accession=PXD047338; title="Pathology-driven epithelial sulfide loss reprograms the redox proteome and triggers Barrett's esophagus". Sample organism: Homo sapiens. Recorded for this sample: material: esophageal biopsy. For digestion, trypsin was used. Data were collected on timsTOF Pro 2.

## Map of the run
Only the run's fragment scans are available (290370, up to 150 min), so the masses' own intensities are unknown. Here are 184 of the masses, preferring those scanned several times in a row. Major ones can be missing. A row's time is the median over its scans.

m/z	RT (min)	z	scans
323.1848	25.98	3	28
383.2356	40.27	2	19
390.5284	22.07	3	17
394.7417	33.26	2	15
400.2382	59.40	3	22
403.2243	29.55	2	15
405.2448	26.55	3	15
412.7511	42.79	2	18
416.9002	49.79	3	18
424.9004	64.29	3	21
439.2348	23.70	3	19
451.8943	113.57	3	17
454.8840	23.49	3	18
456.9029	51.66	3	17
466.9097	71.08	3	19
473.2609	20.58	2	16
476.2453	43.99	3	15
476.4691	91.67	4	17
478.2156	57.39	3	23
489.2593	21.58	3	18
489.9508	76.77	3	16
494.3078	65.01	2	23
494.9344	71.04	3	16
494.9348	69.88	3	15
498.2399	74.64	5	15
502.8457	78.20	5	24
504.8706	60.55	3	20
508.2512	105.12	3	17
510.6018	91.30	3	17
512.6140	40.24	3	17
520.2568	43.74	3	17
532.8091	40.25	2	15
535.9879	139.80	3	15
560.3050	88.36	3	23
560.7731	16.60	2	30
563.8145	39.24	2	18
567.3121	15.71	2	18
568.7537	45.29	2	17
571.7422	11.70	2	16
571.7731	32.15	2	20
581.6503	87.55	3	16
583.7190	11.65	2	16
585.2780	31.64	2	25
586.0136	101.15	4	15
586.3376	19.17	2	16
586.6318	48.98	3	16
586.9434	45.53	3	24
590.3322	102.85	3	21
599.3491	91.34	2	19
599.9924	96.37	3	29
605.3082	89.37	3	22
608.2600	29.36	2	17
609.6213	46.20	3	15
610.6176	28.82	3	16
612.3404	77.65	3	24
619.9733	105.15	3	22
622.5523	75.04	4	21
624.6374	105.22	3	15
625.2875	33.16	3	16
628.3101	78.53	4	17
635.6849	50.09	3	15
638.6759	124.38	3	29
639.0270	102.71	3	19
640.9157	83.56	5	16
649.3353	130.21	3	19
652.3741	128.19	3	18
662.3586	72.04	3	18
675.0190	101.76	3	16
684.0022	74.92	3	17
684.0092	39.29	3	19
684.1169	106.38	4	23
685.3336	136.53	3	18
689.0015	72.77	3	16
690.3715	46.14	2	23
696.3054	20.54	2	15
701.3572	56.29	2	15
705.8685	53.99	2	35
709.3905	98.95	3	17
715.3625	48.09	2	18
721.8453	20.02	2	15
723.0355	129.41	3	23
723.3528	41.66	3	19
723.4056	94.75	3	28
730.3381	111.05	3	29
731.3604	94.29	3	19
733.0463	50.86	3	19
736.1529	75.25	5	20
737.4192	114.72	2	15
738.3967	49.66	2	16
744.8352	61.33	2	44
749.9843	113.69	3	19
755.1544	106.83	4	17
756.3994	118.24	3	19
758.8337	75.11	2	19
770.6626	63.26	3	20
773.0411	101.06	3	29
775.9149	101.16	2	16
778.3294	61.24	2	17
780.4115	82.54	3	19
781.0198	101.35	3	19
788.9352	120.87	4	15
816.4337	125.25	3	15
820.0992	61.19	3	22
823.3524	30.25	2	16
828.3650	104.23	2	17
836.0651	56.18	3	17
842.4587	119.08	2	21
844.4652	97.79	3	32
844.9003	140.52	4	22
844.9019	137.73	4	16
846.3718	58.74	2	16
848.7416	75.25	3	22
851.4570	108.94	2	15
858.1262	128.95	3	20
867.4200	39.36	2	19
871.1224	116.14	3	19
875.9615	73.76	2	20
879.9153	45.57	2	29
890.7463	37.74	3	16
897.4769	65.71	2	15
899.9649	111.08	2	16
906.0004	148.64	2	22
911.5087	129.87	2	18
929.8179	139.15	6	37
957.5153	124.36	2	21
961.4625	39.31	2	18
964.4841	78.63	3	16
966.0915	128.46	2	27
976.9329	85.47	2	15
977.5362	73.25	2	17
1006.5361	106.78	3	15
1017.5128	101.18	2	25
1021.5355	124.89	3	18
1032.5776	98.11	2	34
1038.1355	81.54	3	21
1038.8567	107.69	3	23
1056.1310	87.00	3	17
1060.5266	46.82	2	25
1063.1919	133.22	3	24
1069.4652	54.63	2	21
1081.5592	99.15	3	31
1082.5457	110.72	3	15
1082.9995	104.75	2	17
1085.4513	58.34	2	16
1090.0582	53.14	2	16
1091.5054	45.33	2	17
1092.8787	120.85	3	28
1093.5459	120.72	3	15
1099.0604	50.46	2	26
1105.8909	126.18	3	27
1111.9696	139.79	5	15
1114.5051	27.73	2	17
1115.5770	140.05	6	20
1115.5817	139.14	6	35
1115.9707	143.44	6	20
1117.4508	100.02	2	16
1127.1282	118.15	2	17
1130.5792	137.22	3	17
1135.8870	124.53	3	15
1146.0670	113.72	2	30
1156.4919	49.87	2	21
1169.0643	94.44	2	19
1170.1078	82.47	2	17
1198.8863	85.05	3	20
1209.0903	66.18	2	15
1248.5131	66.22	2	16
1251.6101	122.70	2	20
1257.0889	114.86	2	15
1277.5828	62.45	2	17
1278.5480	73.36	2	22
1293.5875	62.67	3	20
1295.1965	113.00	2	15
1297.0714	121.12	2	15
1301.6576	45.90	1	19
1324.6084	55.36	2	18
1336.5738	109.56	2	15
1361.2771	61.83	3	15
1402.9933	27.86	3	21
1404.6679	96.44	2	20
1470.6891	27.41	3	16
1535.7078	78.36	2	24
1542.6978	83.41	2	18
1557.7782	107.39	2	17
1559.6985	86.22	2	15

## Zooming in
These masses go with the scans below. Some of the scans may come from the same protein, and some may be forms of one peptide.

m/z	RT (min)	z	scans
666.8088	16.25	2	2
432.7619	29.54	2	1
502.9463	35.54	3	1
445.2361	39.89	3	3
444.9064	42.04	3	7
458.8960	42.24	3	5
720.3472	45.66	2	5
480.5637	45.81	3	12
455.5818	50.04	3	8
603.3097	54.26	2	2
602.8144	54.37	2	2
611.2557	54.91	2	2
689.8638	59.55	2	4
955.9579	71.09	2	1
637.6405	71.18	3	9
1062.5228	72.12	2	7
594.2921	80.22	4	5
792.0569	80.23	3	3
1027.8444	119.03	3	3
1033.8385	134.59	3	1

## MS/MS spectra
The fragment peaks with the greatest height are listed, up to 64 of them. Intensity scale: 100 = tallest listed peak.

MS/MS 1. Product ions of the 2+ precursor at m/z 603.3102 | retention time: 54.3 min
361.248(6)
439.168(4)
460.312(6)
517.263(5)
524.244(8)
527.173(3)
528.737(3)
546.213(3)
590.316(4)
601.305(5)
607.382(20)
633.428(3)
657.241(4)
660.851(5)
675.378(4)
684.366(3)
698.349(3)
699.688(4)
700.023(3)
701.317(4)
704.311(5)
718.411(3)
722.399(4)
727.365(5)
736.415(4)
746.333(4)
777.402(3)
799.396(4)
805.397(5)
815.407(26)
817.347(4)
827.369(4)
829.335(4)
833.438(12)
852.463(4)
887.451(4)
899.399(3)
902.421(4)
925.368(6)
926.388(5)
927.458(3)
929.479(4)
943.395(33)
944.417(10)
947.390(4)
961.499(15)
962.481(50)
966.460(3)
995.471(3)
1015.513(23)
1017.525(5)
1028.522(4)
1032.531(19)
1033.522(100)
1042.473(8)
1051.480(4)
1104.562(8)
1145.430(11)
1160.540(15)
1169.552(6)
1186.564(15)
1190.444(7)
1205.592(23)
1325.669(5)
Peak identities:
y3: 361.248
y4: 460.312
y9++: 517.263
y5: 607.382
y6-H2O: 718.411
y6: 736.415
b8-H2O: 827.369
y7: 833.438
y8: 962.481
y9-H2O: 1015.513
y9: 1033.522
b10-NH3: 1042.473
y10: 1104.562
Candidate: TAAEN[Ammonia-loss]EFVTLK
Assignment confidence: moderate, 75%
From: Keratin, type II cytoskeletal 6A (KRT6A, P02538) (or a close relative), a common contaminant, if the peptide is right

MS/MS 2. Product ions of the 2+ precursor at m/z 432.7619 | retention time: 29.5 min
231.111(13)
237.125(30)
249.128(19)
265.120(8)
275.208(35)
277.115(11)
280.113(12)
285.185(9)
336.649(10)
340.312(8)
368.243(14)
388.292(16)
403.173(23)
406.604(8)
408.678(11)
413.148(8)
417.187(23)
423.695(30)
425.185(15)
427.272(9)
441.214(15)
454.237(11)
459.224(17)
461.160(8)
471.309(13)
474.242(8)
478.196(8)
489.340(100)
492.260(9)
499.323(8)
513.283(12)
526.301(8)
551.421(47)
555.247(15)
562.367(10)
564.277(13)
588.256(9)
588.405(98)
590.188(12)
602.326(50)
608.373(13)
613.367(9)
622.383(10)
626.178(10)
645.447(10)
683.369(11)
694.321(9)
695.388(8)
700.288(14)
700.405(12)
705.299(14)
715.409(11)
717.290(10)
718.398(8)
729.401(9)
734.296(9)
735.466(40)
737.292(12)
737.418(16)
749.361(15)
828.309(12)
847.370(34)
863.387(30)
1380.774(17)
Peak identities:
a2: 249.128
y2: 275.208
b2: 277.115
y6++: 368.243
y3: 388.292
b4-H2O: 459.224
y4: 489.340
y5: 588.405
b6-H2O: 700.405
y6: 735.466
Candidate: EFVTLKK
Assignment confidence: low, 50%
Next best: EFVTIKK [low, 50%]
The I/L forms fit the peaks equally well.
From: Keratin, type II cytoskeletal 6A (KRT6A, P02538) (or a close relative), a common contaminant

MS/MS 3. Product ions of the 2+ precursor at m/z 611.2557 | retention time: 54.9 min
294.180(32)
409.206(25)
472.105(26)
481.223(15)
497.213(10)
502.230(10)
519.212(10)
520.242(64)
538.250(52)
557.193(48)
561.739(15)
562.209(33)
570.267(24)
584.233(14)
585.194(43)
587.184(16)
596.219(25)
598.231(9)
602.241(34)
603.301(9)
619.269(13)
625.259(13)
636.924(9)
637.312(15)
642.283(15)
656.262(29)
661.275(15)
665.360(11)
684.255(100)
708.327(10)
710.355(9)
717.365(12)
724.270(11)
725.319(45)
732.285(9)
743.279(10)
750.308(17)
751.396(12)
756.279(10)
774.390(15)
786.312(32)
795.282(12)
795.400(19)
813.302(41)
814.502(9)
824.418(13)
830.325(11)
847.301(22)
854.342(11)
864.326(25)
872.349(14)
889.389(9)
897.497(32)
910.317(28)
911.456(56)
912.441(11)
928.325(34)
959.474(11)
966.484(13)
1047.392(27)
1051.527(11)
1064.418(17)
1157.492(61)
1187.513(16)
Peak identities:
y2: 294.180
y3: 409.206
b4: 472.105
y4-H2O: 520.242
y4: 538.250
a5: 557.193
b5: 585.194
p-H2O++: 602.241
y5: 637.312
a6: 656.262
b6: 684.255
b7-H2O: 795.282
b7: 813.302
b8-CH4SO: 864.326
y7-NH3: 872.349
y7: 889.389
b8-H2O: 910.317
b8: 928.325
Candidate: GM[Oxidation]QDLVEDFK and an aluminium ion in place of three protons (+23.958 Da), position not fixed by the fragments
Assignment confidence: high, 90%
From: Keratin, type II cytoskeletal 6A (KRT6A, P02538) (or a close relative), a common contaminant

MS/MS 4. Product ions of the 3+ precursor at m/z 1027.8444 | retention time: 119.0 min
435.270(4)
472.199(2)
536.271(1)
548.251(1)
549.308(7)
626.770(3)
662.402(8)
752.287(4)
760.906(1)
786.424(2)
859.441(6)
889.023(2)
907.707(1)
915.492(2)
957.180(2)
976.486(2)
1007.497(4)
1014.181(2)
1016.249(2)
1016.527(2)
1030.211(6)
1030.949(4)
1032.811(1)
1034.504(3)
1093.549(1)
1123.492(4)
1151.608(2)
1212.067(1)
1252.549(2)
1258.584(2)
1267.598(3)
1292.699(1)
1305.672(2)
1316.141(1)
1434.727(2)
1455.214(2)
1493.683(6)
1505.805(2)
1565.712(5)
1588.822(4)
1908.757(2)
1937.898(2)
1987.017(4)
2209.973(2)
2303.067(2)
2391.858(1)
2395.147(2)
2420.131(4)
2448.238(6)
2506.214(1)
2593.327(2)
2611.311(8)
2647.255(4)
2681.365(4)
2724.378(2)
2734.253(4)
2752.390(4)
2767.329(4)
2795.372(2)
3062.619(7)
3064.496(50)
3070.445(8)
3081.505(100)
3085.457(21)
Peak identities:
y3: 435.270
b5: 472.199
y4: 549.308
b11++: 626.770
y5: 662.402
y16++: 915.492
y8: 1007.497
b10: 1123.492
b11: 1252.549
b23-NH3++: 1258.584
y22++: 1305.672
b13: 1493.683
y14: 1588.822
b22: 2420.131
y22-NH3: 2593.327
b24: 2647.255
y23: 2681.365
y24: 2752.390
p: 3081.505
Candidate: DVDAAYM[Oxidation]NKVELQAKADT[Dehydrated]LTDEINFLR
Assignment confidence: very low, 15%
Next best: DVDAAYM[Oxidation]NKVELQAKAD[Dehydrated]TLTDEINFLR [very low, 15%]
Positional isomers that this scan does not fully resolve.
From: Keratin, type II cytoskeletal 6A (KRT6A, P02538) (or a close relative), a common contaminant, if the peptide is right

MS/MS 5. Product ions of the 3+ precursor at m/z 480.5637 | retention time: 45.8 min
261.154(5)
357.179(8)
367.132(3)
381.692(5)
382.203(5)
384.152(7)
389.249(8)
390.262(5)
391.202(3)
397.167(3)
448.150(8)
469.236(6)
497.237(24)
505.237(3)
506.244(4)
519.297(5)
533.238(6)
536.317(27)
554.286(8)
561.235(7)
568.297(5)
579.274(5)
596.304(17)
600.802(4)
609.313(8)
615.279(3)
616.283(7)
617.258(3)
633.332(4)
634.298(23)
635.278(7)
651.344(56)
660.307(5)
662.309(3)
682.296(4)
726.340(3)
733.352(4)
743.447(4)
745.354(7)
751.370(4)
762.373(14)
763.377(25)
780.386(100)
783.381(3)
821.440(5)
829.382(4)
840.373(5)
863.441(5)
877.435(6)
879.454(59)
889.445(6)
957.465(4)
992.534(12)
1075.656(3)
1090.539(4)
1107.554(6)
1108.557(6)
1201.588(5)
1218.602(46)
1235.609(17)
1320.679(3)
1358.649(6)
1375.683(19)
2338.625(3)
Peak identities:
y2: 261.154
y6-H2O++: 381.692
b4-CH4SO: 384.152
y3: 389.249
b4: 448.150
b5-CH4SO: 497.237
internal DFKN: 505.237
y4-NH3: 519.297
a5: 533.238
y4: 536.317
y9++: 554.286
b5: 561.235
b6-CH4SO: 596.304
y10-H2O++: 609.313
y5-H2O: 633.332
y5: 651.344
b6: 660.307
y6-H2O: 762.373
y6: 780.386
b8-CH4SO: 840.373
y7: 879.454
y8: 992.534
y9-NH3: 1090.539
y9: 1107.554
y9 isotope: 1108.557
y10-NH3: 1218.602
y10: 1235.609
Candidate: GM[Oxidation]QDLVEDFKNK
Assignment confidence: very high, 99%
From: Keratin, type II cytoskeletal 6A (KRT6A, P02538) (or a close relative), a common contaminant

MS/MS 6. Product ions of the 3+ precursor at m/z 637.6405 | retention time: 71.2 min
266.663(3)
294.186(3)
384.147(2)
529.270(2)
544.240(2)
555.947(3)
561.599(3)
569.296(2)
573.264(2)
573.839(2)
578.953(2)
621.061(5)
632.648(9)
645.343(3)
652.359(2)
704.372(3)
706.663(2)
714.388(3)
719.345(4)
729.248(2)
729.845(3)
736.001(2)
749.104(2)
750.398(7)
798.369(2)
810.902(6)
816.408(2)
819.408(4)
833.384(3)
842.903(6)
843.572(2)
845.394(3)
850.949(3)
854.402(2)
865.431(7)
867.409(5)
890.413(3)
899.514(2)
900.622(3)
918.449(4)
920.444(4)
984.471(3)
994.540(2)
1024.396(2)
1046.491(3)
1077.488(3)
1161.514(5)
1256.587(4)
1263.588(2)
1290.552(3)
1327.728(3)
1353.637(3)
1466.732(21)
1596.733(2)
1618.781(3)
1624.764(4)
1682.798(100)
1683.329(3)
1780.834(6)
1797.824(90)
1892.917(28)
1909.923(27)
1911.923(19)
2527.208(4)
Peak identities:
y2: 294.186
b6: 714.388
y6: 750.398
y14-NH3++: 833.384
y7: 865.431
y15-H2O++: 890.413
b8: 918.449
b9: 1046.491
b10: 1161.514
b11-H2O: 1256.587
y11: 1353.637
y12: 1466.732
y14: 1682.798
y15-NH3: 1780.834
y15: 1797.824
Candidate: LDSELRGM[Oxidation]QDLVEDFK
Assignment confidence: very high, 99%
From: Keratin, type II cytoskeletal 6A (KRT6A, P02538) (or a close relative), a common contaminant

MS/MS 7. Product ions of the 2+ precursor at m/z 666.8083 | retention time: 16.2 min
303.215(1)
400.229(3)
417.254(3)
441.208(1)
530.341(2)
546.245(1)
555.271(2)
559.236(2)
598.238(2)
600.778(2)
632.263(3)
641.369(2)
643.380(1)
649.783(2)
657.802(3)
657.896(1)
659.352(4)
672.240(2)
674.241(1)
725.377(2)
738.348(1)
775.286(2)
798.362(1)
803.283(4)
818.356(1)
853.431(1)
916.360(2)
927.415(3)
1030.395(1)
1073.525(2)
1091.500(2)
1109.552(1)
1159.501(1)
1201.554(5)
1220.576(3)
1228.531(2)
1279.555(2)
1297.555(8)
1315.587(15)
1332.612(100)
Peak identities:
y2: 303.215
y3-NH3: 400.229
y3: 417.254
y4: 530.341
y9-H2O++: 600.778
y5-H2O: 641.369
p-H2O++: 657.802
b5: 674.241
a6: 775.286
y6: 798.362
b6: 803.283
b7: 916.360
y7: 927.415
b8: 1030.395
y9-NH3: 1201.554
p: 1332.612
Candidate: NKYEDEINKR and an aluminium ion in place of three protons (+23.958 Da), position not fixed by the fragments
Assignment confidence: high, 90%
From: Keratin, type II cytoskeletal 6A (KRT6A, P02538) (or a close relative), a common contaminant

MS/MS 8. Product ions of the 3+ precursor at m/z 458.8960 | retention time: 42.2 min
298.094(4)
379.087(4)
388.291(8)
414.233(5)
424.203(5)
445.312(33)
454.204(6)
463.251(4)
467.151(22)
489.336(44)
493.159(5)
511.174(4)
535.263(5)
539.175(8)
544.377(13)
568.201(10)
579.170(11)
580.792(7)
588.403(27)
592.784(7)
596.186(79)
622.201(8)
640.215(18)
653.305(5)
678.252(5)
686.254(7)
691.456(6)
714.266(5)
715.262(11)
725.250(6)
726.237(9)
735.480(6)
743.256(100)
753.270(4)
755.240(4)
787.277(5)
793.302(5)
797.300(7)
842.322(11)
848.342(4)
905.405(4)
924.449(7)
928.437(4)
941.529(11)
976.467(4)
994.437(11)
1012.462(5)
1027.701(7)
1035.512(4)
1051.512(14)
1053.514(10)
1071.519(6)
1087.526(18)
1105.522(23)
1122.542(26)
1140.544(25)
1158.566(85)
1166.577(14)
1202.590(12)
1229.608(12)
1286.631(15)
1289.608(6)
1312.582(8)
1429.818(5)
Peak identities:
y3: 388.291
y4: 489.336
b5-H2O: 493.159
b5: 511.174
y5: 588.403
b6-H2O: 622.201
b6: 640.215
y6: 735.480
b7: 787.277
y10: 1202.590
Candidate: TAAENEFVTLKK plus an aluminium ion in place of three protons (+23.958 Da), site not determined
Assignment confidence: high, 90%
From: Keratin, type II cytoskeletal 6A (KRT6A, P02538) (or a close relative), a common contaminant

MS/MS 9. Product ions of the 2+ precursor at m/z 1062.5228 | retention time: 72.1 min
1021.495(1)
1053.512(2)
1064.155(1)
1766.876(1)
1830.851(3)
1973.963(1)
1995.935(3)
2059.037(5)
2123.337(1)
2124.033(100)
Peak identities:
p-H2O++: 1053.512
b16-CH4SO: 1766.876
b16: 1830.851
p: 2124.033
Candidate: GRLDSELRGM[Oxidation]QDLVEDFK
Assignment confidence: low, 60%
From: Keratin, type II cytoskeletal 6A (KRT6A, P02538) (or a close relative), a common contaminant, if the peptide is right

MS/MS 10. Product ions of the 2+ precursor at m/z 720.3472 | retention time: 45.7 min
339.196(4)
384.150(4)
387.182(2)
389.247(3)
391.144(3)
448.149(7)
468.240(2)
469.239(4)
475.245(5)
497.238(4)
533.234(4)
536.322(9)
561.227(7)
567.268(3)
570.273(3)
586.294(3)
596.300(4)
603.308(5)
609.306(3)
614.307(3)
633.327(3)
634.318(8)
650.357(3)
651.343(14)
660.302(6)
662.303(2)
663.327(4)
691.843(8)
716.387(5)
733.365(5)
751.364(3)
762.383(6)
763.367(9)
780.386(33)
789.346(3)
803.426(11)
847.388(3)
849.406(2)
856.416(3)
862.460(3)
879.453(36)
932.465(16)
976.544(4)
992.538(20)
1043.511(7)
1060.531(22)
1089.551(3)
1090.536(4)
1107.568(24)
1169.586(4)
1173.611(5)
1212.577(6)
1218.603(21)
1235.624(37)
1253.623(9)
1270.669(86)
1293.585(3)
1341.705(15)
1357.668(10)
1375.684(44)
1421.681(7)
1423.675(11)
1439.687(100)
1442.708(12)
The same neutral mass as scan 5, in a different charge state and at about the same time. The peaks in common include that scan's y3, y4, y5, y6, y7, y8, y9 and y10.
Peak identities:
b4-CH4SO: 384.150
y3: 389.247
b4: 448.149
b5-CH4SO: 497.238
a5: 533.234
y4: 536.322
b5: 561.227
b6-CH4SO: 596.300
y10-H2O++: 609.306
y5-H2O: 633.327
y5-NH3: 634.318
y5: 651.343
b6: 660.302
y11++: 691.843
y6-H2O: 762.383
y6-NH3: 763.367
y6: 780.386
b7: 789.346
y7: 879.453
y8: 992.538
y9-H2O: 1089.551
y9-NH3: 1090.536
y9: 1107.568
y10-NH3: 1218.603
y10: 1235.624
b11: 1293.585
p: 1439.687
Candidate: GM[Oxidation]QDLVEDFKNK
Assignment confidence: very high, 99%
From: Keratin, type II cytoskeletal 6A (KRT6A, P02538) (or a close relative), a common contaminant
Likely interfering peptide: VAPLQESIQAQEK/2 at m/z 720.89, with y5 603.308, y7 803.426, y8 932.465, y9 1060.531, y10 1173.611, y11 1270.669, y12 1341.705

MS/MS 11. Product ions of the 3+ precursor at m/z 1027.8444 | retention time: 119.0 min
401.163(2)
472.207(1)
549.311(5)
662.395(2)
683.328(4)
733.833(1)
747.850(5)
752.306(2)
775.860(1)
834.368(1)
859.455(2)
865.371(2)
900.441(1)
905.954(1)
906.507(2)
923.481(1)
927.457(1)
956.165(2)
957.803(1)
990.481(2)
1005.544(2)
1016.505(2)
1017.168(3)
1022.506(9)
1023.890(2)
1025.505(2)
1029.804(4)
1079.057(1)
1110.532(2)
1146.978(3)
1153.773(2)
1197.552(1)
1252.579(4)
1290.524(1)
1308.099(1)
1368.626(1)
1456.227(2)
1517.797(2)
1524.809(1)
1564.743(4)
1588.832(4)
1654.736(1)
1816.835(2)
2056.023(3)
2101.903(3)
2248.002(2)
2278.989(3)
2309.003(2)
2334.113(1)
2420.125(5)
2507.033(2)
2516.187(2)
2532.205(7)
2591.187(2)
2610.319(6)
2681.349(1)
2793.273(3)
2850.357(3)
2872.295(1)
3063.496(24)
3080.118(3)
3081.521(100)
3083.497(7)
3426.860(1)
Peak identities:
b4: 401.163
b5: 472.207
y4: 549.311
y5: 662.395
b12++: 683.328
b18++: 990.481
y13: 1517.797
b14: 1564.743
y14: 1588.832
b22: 2420.125
b23-NH3: 2516.187
y22: 2610.319
y23: 2681.349
y25-NH3: 2850.357
p: 3081.521
Candidate: DVDAAYM[Oxidation]NKVELQAKADTLT[Dehydrated]DEINFLR
Assignment confidence: very low, 10%
Next best: DVDAAYM[Oxidation]NKVELQAKADT[Dehydrated]LTDEINFLR [very low, 10%]; DVDAAYM[Oxidation]NKVELQAKADTLTD[Dehydrated]EINFLR [very low, 5%]; DVDAAYM[Oxidation]NKVELQAKAD[Dehydrated]TLTDEINFLR [very low, 5%]
Positional isomers that this scan does not fully resolve.
From: Keratin, type II cytoskeletal 6A (KRT6A, P02538) (or a close relative), a common contaminant, if the peptide is right

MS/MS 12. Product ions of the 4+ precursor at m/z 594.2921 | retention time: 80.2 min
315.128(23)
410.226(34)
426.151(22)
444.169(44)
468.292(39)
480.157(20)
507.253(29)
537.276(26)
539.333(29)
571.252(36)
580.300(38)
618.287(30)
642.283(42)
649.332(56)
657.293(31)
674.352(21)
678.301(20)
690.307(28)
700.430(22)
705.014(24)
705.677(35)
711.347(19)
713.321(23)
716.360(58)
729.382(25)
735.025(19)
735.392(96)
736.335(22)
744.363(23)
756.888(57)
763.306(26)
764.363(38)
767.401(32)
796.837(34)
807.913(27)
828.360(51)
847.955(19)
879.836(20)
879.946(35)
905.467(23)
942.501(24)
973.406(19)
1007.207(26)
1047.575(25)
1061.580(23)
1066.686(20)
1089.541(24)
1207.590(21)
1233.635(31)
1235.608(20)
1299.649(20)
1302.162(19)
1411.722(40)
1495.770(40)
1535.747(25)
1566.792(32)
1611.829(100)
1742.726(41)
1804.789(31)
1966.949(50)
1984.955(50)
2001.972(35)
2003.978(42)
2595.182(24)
Peak identities:
internal AEN: 315.128
internal AENE: 444.169
y4-CH4SO: 507.253
y4: 571.252
y5: 642.283
y6: 713.321
y13++: 756.888
b7: 763.306
y7: 828.360
y15-CH4SO++: 847.955
y15++: 879.946
y12: 1411.722
y13-NH3: 1495.770
y14: 1611.829
b18: 1966.949
y17-NH3: 1984.955
y17: 2001.972
Candidate: TAAENEFVTLKKDVDAAYM[Oxidation]NK
Assignment confidence: very high, 99%
From: Keratin, type II cytoskeletal 6A (KRT6A, P02538) (or a close relative), a common contaminant

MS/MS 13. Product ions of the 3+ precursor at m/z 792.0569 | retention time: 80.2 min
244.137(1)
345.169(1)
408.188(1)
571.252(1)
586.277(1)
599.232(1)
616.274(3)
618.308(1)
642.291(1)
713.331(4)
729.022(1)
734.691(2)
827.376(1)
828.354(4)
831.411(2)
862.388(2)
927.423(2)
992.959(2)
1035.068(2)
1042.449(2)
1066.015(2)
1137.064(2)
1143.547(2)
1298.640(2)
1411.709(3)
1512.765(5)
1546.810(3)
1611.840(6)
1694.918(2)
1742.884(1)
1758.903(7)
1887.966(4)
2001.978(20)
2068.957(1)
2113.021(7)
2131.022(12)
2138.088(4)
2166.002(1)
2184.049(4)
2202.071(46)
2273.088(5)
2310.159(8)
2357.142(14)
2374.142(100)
Same neutral mass as scan 12, in a different charge state and at about the same time. Recurring here: that scan's y4, y5, y6, y7, y12, y14 and y17.
Peak identities:
y3: 408.188
y4: 571.252
b6-NH3: 599.232
y5: 642.291
y6: 713.331
y19+++: 734.691
y7: 828.354
b15++: 831.411
b8: 862.388
y8: 927.423
y9: 1042.449
y18++: 1066.015
y20++: 1137.064
y11: 1298.640
y12: 1411.709
y13: 1512.765
b14: 1546.810
y14: 1611.840
y15: 1758.903
y16: 1887.966
y17: 2001.978
y18-H2O: 2113.021
y18: 2131.022
y19-H2O: 2184.049
y19: 2202.071
y20: 2273.088
p: 2374.142
Candidate: TAAENEFVTLKKDVDAAYM[Oxidation]NK
Assignment confidence: very high, 99%
From: Keratin, type II cytoskeletal 6A (KRT6A, P02538) (or a close relative), a common contaminant

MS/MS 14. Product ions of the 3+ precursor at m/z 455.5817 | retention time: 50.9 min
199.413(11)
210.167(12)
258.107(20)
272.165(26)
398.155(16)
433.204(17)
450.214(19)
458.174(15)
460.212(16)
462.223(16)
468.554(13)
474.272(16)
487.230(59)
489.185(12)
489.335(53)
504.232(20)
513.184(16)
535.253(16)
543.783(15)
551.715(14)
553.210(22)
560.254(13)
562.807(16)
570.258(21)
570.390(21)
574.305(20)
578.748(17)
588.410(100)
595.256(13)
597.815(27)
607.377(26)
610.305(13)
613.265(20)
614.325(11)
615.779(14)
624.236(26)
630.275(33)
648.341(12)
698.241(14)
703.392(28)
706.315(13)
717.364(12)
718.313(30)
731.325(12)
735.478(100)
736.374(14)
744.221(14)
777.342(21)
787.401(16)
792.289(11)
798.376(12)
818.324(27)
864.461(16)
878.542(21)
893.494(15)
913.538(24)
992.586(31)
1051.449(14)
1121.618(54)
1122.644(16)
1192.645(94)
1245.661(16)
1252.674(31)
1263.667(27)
Relative to scan 8, the neutral mass is about 9.94 Da lighter. Recurring here: that scan's y4, y5 and y6. Moved by the same mass: that scan's b6 to 630.275, b7 to 777.342, y10 to 1192.645.
Peak identities:
y4: 489.335
y5-H2O: 570.390
y5: 588.410
b6: 630.275
y6: 735.478
b7: 777.342
y7: 878.542
y8: 992.586
y9: 1121.618
y10: 1192.645
y11-H2O: 1245.661
Candidate: TAAENE[Methyl]FVTLKK
Assignment confidence: high, 90%
From: Keratin, type II cytoskeletal 6A (KRT6A, P02538) (or a close relative), a common contaminant

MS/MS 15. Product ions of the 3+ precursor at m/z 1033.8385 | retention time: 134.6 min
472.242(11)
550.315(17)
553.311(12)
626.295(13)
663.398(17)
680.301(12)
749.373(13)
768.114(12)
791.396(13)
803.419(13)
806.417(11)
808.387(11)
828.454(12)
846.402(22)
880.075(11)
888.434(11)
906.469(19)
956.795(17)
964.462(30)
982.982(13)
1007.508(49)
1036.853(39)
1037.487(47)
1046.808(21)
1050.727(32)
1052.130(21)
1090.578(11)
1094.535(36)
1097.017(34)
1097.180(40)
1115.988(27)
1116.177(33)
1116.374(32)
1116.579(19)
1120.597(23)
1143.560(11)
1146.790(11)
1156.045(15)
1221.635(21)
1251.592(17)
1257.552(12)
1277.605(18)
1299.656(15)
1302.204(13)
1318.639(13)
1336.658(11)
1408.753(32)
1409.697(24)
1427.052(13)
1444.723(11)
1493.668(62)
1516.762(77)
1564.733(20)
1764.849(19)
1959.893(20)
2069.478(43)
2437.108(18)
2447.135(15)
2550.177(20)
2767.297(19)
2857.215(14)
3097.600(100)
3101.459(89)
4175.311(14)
Peak identities:
y7-H2O: 888.434
y7: 906.469
y8: 1007.508
y9: 1120.597
y10: 1221.635
y11-H2O: 1318.639
y11: 1336.658
b13: 1493.668
b14: 1564.733
Candidate: DVDAAYM[Oxidation]NKVELQAKADTLTDEINFLR
Assignment confidence: high, 90%
From: Keratin, type II cytoskeletal 6A (KRT6A, P02538) (or a close relative), a common contaminant

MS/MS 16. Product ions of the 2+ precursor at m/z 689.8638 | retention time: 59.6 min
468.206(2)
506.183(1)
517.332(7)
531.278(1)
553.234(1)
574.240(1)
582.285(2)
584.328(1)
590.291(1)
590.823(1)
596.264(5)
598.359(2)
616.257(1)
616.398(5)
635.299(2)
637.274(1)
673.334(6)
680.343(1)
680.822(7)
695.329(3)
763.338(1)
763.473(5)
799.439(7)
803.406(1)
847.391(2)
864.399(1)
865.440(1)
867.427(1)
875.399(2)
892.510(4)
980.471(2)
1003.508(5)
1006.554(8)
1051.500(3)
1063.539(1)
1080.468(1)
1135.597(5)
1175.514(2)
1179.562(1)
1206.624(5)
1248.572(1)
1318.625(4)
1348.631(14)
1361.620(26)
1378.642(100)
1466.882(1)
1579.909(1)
Against scan 14, the neutral mass is about 13.99 Da heavier. Shifted by that mass: that scan's y8 to 1006.554, y9 to 1135.597, y10 to 1206.624.
Peak identities:
y4: 517.332
b6: 616.257
y5: 616.398
y6: 763.473
y7: 892.510
y8: 1006.554
y9: 1135.597
y10: 1206.624
Candidate: TAAENEFVTLK[Formyl]K
Assignment confidence: low, 60%
Next best: TAAENEFVTLKK[Formyl] [very low, 30%]
Positional isomers that this scan does not fully resolve.
From: Keratin, type II cytoskeletal 6A (KRT6A, P02538) (or a close relative), a common contaminant

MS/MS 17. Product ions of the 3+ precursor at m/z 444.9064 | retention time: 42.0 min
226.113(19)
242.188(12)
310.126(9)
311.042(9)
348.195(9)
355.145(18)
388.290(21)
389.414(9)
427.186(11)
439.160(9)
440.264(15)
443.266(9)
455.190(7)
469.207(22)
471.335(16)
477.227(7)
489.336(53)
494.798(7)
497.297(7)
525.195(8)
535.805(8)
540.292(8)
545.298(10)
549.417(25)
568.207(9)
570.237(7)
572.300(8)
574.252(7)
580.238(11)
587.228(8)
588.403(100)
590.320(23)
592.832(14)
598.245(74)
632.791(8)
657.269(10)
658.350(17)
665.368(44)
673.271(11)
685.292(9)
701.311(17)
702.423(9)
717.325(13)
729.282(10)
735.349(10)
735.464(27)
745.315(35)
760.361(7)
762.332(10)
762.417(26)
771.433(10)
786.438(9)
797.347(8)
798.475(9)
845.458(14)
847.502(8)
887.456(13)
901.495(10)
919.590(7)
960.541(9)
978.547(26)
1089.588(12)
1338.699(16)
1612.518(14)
Peak identities:
b3-H2O: 226.113
y3: 388.290
b5: 469.207
y4-H2O: 471.335
y4: 489.336
y9++: 545.298
y10-NH3++: 572.300
b6-H2O: 580.238
y5: 588.403
b6: 598.245
y6: 735.464
b7: 745.315
y7-NH3: 847.502
y8-H2O: 960.541
y8: 978.547
y9: 1089.588
Candidate: TAAE[Dehydrated]NEFVTLKK
Assignment confidence: low, 50%
Next best: TAAENE[Dehydrated]FVTLKK [very low, 25%]; T[Dehydrated]AAENEFVTLKK [very low, 10%]
Positional isomers that this scan does not fully resolve.
From: Keratin, type II cytoskeletal 6A (KRT6A, P02538) (or a close relative), a common contaminant

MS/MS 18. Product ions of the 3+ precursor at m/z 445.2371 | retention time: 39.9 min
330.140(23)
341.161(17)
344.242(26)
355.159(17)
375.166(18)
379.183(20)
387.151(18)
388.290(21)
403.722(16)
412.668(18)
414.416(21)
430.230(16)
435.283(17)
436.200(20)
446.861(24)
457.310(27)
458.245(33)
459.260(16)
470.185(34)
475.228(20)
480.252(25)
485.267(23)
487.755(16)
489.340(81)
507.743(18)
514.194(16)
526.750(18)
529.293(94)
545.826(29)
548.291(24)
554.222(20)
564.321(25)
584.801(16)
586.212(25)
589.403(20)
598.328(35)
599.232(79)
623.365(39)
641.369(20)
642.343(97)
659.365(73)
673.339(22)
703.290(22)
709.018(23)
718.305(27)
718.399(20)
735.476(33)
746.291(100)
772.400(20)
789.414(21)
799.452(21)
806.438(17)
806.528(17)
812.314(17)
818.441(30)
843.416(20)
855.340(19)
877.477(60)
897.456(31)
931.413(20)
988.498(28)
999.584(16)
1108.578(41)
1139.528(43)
Peak identities:
b4-H2O: 355.159
y3: 388.290
b5: 470.185
y4: 489.340
b6: 599.232
a7: 718.305
y6: 735.476
b7: 746.291
Candidate: TAAEN[Ammonia-loss]EFVTLKK
Assignment confidence: very low, 25%
From: Keratin, type II cytoskeletal 6A (KRT6A, P02538) (or a close relative), a common contaminant, if the peptide is right

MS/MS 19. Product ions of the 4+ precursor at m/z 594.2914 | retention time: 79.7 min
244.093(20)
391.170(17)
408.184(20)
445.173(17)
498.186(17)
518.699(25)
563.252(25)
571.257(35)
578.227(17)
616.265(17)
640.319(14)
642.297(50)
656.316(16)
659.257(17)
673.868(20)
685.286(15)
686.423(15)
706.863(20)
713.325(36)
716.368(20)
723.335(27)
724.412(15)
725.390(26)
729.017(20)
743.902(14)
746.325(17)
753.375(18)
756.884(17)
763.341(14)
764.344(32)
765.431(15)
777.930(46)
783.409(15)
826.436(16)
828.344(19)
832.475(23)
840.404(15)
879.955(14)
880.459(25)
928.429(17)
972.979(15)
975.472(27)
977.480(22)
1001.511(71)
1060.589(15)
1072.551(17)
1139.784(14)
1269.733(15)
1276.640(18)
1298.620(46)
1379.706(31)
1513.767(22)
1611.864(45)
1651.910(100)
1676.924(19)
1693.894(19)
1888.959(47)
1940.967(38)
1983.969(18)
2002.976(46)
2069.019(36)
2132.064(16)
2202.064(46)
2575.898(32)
The same precursor as scan 12. Shared peaks include that scan's y4, y5, y6, y7, y13++, y14 and y15++.
Peak identities:
y3-NH3: 391.170
y3: 408.184
y4: 571.257
b6: 616.265
y5: 642.297
y6: 713.325
y13++: 756.884
y7: 828.344
y15++: 879.955
y15++ isotope: 880.459
b18-NH3++: 975.472
y17++: 1001.511
y11: 1298.620
y14: 1611.864
y17-H2O: 1983.969
y19: 2202.064
Candidate: TAAENEFVTLKKDVDAAYM[Oxidation]NK
Assignment confidence: very high, 99%
From: Keratin, type II cytoskeletal 6A (KRT6A, P02538) (or a close relative), a common contaminant

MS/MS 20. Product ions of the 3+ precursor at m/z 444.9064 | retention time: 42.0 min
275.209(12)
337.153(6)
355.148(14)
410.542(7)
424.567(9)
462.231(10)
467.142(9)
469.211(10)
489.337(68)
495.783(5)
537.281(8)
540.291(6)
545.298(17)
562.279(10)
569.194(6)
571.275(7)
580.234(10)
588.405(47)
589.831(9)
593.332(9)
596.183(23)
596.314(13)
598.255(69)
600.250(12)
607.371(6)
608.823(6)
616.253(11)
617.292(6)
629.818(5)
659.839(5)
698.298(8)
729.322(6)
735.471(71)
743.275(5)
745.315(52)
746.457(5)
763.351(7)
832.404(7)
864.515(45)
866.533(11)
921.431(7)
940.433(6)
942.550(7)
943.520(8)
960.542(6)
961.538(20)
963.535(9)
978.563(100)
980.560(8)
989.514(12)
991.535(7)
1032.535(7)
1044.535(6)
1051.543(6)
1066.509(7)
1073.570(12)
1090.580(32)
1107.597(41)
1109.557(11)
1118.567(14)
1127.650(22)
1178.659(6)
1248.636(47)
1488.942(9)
Relative to scan 14, the neutral mass is about 32.03 Da lighter. Recurring here: scan 14's y4, y5 and y6. Moved by the same mass: that scan's b6 to 598.255, b7 to 745.315.
Peak identities:
y2: 275.209
b4-H2O: 337.153
b5: 469.211
y4: 489.337
y9-H2O++: 545.298
b6-H2O: 580.234
y5: 588.405
y10++: 589.831
b6: 598.255
y6: 735.471
b7: 745.315
y7: 864.515
y8-H2O: 960.542
y8-NH3: 961.538
y8: 978.563
y9-NH3: 1090.580
y9: 1107.597
y10: 1178.659
Candidate: T[Dehydrated]AAENEFVTLKK
Assignment confidence: low, 55%
Next best: TAAE[Dehydrated]NEFVTLKK [very low, 30%]
Positional isomers that this scan does not fully resolve.
From: Keratin, type II cytoskeletal 6A (KRT6A, P02538) (or a close relative), a common contaminant

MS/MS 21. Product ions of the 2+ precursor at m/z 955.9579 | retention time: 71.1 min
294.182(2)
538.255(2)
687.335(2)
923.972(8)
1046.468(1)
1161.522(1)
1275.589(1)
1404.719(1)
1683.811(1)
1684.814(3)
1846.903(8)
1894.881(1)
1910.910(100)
Compared with scan 3, this peptide measures about 689.40 Da heavier. Shared peaks include that scan's y2 and y4. Moved by the same mass: that scan's b4 to 1161.522 (b10 here).
Peak identities:
y2: 294.182
y4: 538.255
b12++: 687.335
b10: 1161.522
p: 1910.910
Candidate: LDSELRGM[Oxidation]QDLVEDFK
Assignment confidence: low, 60%
From: Keratin, type II cytoskeletal 6A (KRT6A, P02538) (or a close relative), a common contaminant, if the peptide is right

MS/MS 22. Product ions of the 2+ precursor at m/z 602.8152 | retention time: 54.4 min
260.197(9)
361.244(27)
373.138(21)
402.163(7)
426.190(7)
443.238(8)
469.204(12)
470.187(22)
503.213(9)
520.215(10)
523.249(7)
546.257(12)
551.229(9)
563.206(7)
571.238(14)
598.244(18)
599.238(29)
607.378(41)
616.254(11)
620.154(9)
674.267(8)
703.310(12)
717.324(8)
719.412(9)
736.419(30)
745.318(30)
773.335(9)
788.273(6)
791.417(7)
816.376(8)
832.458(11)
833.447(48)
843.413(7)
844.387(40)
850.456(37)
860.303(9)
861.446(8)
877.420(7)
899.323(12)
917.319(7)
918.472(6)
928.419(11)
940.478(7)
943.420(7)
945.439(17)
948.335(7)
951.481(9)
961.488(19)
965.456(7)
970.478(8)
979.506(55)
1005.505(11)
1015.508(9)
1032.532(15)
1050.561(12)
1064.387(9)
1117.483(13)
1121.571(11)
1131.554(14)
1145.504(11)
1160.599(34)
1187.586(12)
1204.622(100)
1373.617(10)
Peak identities:
y2: 260.197
y3: 361.244
internal ENE: 373.138
b5: 469.204
b6: 598.244
y5: 607.378
a7: 717.324
y6: 736.419
b7: 745.318
y7-H2O: 832.458
y7-NH3: 833.447
b8: 844.387
y7: 850.456
b9-NH3: 928.419
b9: 945.439
y8-H2O: 961.488
y8: 979.506
y9-H2O: 1032.532
y9: 1050.561
y10: 1121.571
p: 1204.622
Candidate: T[Dehydrated]AAENEFVTLK
Assignment confidence: moderate, 80%
From: Keratin, type II cytoskeletal 6A (KRT6A, P02538) (or a close relative), a common contaminant, if the peptide is right

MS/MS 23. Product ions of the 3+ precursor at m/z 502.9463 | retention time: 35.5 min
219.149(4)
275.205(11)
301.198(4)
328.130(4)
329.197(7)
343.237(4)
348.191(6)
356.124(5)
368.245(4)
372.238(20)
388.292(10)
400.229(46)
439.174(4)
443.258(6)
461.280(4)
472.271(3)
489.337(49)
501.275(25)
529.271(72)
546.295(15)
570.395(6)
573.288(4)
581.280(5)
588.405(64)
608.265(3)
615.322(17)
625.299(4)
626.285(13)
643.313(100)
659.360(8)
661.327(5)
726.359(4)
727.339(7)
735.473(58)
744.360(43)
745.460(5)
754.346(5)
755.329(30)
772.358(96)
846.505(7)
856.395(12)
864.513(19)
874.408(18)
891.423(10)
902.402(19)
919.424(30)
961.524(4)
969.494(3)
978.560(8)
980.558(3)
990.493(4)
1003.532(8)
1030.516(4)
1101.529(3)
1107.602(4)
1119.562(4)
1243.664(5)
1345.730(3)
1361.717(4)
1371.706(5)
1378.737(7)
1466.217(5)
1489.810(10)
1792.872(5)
Compared with scan 8, the neutral mass is about 132.15 Da heavier. Recurring here: that scan's y3, y4, y5 and y6. Moved by the same mass: that scan's b5 to 643.313 (b6 here), b6 to 772.358 (b7 here), b7 to 919.424 (b8 here).
Peak identities:
y2: 275.205
a3: 301.198
b3: 329.197
internal FVT: 348.191
y6++: 368.245
y3: 388.292
b4: 400.229
y4: 489.337
a5: 501.275
b5: 529.271
y5-H2O: 570.395
y5: 588.405
a6: 615.322
b6-H2O: 625.299
b6-NH3: 626.285
b6: 643.313
y6: 735.473
a7: 744.360
b7-H2O: 754.346
b7-NH3: 755.329
b7: 772.358
y7-H2O: 846.505
y7: 864.513
a8: 891.423
b8-NH3: 902.402
b8: 919.424
y8-NH3: 961.524
y8: 978.560
b10-H2O: 1101.529
y9: 1107.602
Candidate: RTAAENEFVTLKK
Assignment confidence: very high, 99%
From: Keratin, type II cytoskeletal 6A (KRT6A, P02538) (or a close relative), a common contaminant

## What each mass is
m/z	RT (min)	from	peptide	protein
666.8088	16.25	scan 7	NKYEDEINKR with an aluminium ion in place of three protons (+23.958 Da) (unlocalised)	KRT6A (or a close relative), a contaminant
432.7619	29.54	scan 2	EFVTLKK (I or L uncertain)	KRT6A (or a close relative), a contaminant
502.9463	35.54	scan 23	RTAAENEFVTLKK	KRT6A (or a close relative), a contaminant
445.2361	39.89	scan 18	TAAEN[Ammonia-loss]EFVTLKK (only a guess)	KRT6A (or a close relative), a contaminant, if the peptide is right
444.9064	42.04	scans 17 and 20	T[Dehydrated]AAENEFVTLKK (site uncertain)	KRT6A (or a close relative), a contaminant
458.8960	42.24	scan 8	TAAENEFVTLKK, carrying an aluminium ion in place of three protons (+23.958 Da) at an undetermined site	KRT6A (or a close relative), a contaminant
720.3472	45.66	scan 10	GM[Oxidation]QDLVEDFKNK	KRT6A (or a close relative), a contaminant
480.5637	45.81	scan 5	GM[Oxidation]QDLVEDFKNK	KRT6A (or a close relative), a contaminant
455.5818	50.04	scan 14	TAAENE[Methyl]FVTLKK	KRT6A (or a close relative), a contaminant
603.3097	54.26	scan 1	TAAEN[Ammonia-loss]EFVTLK (uncertain)	KRT6A (or a close relative), a contaminant, if the peptide is right
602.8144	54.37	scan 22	T[Dehydrated]AAENEFVTLK (uncertain)	KRT6A (or a close relative), a contaminant, if the peptide is right
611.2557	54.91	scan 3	GM[Oxidation]QDLVEDFK + an aluminium ion in place of three protons (+23.958 Da) (site open)	KRT6A (or a close relative), a contaminant
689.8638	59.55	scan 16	TAAENEFVTLK[Formyl]K (site uncertain)	KRT6A (or a close relative), a contaminant
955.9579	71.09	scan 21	LDSELRGM[Oxidation]QDLVEDFK (uncertain)	KRT6A (or a close relative), a contaminant, if the peptide is right
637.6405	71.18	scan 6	LDSELRGM[Oxidation]QDLVEDFK	KRT6A (or a close relative), a contaminant
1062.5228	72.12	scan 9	GRLDSELRGM[Oxidation]QDLVEDFK (uncertain)	KRT6A (or a close relative), a contaminant, if the peptide is right
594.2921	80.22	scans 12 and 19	TAAENEFVTLKKDVDAAYM[Oxidation]NK	KRT6A (or a close relative), a contaminant
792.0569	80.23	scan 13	TAAENEFVTLKKDVDAAYM[Oxidation]NK	KRT6A (or a close relative), a contaminant
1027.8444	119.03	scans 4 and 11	DVDAAYM[Oxidation]NKVELQAKADT[Dehydrated]LTDEINFLR (only a guess)	KRT6A (or a close relative), a contaminant, if the peptide is right
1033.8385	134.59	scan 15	DVDAAYM[Oxidation]NKVELQAKADTLTDEINFLR	KRT6A (or a close relative), a contaminant

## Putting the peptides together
- Scans 2, 3, 5, 6, 7, 8, 10, 12, 13, 14, 15, 16, 17, 19, 20 and 23: 9 peptides of Keratin, type II cytoskeletal 6A (KRT6A, P02538), a common contaminant. These scans cover residues 235-299 of its 564 residues. 6 of the peptides could also come from a close relative. Scans 1, 4, 9, 11, 18, 21 and 22 may belong here too.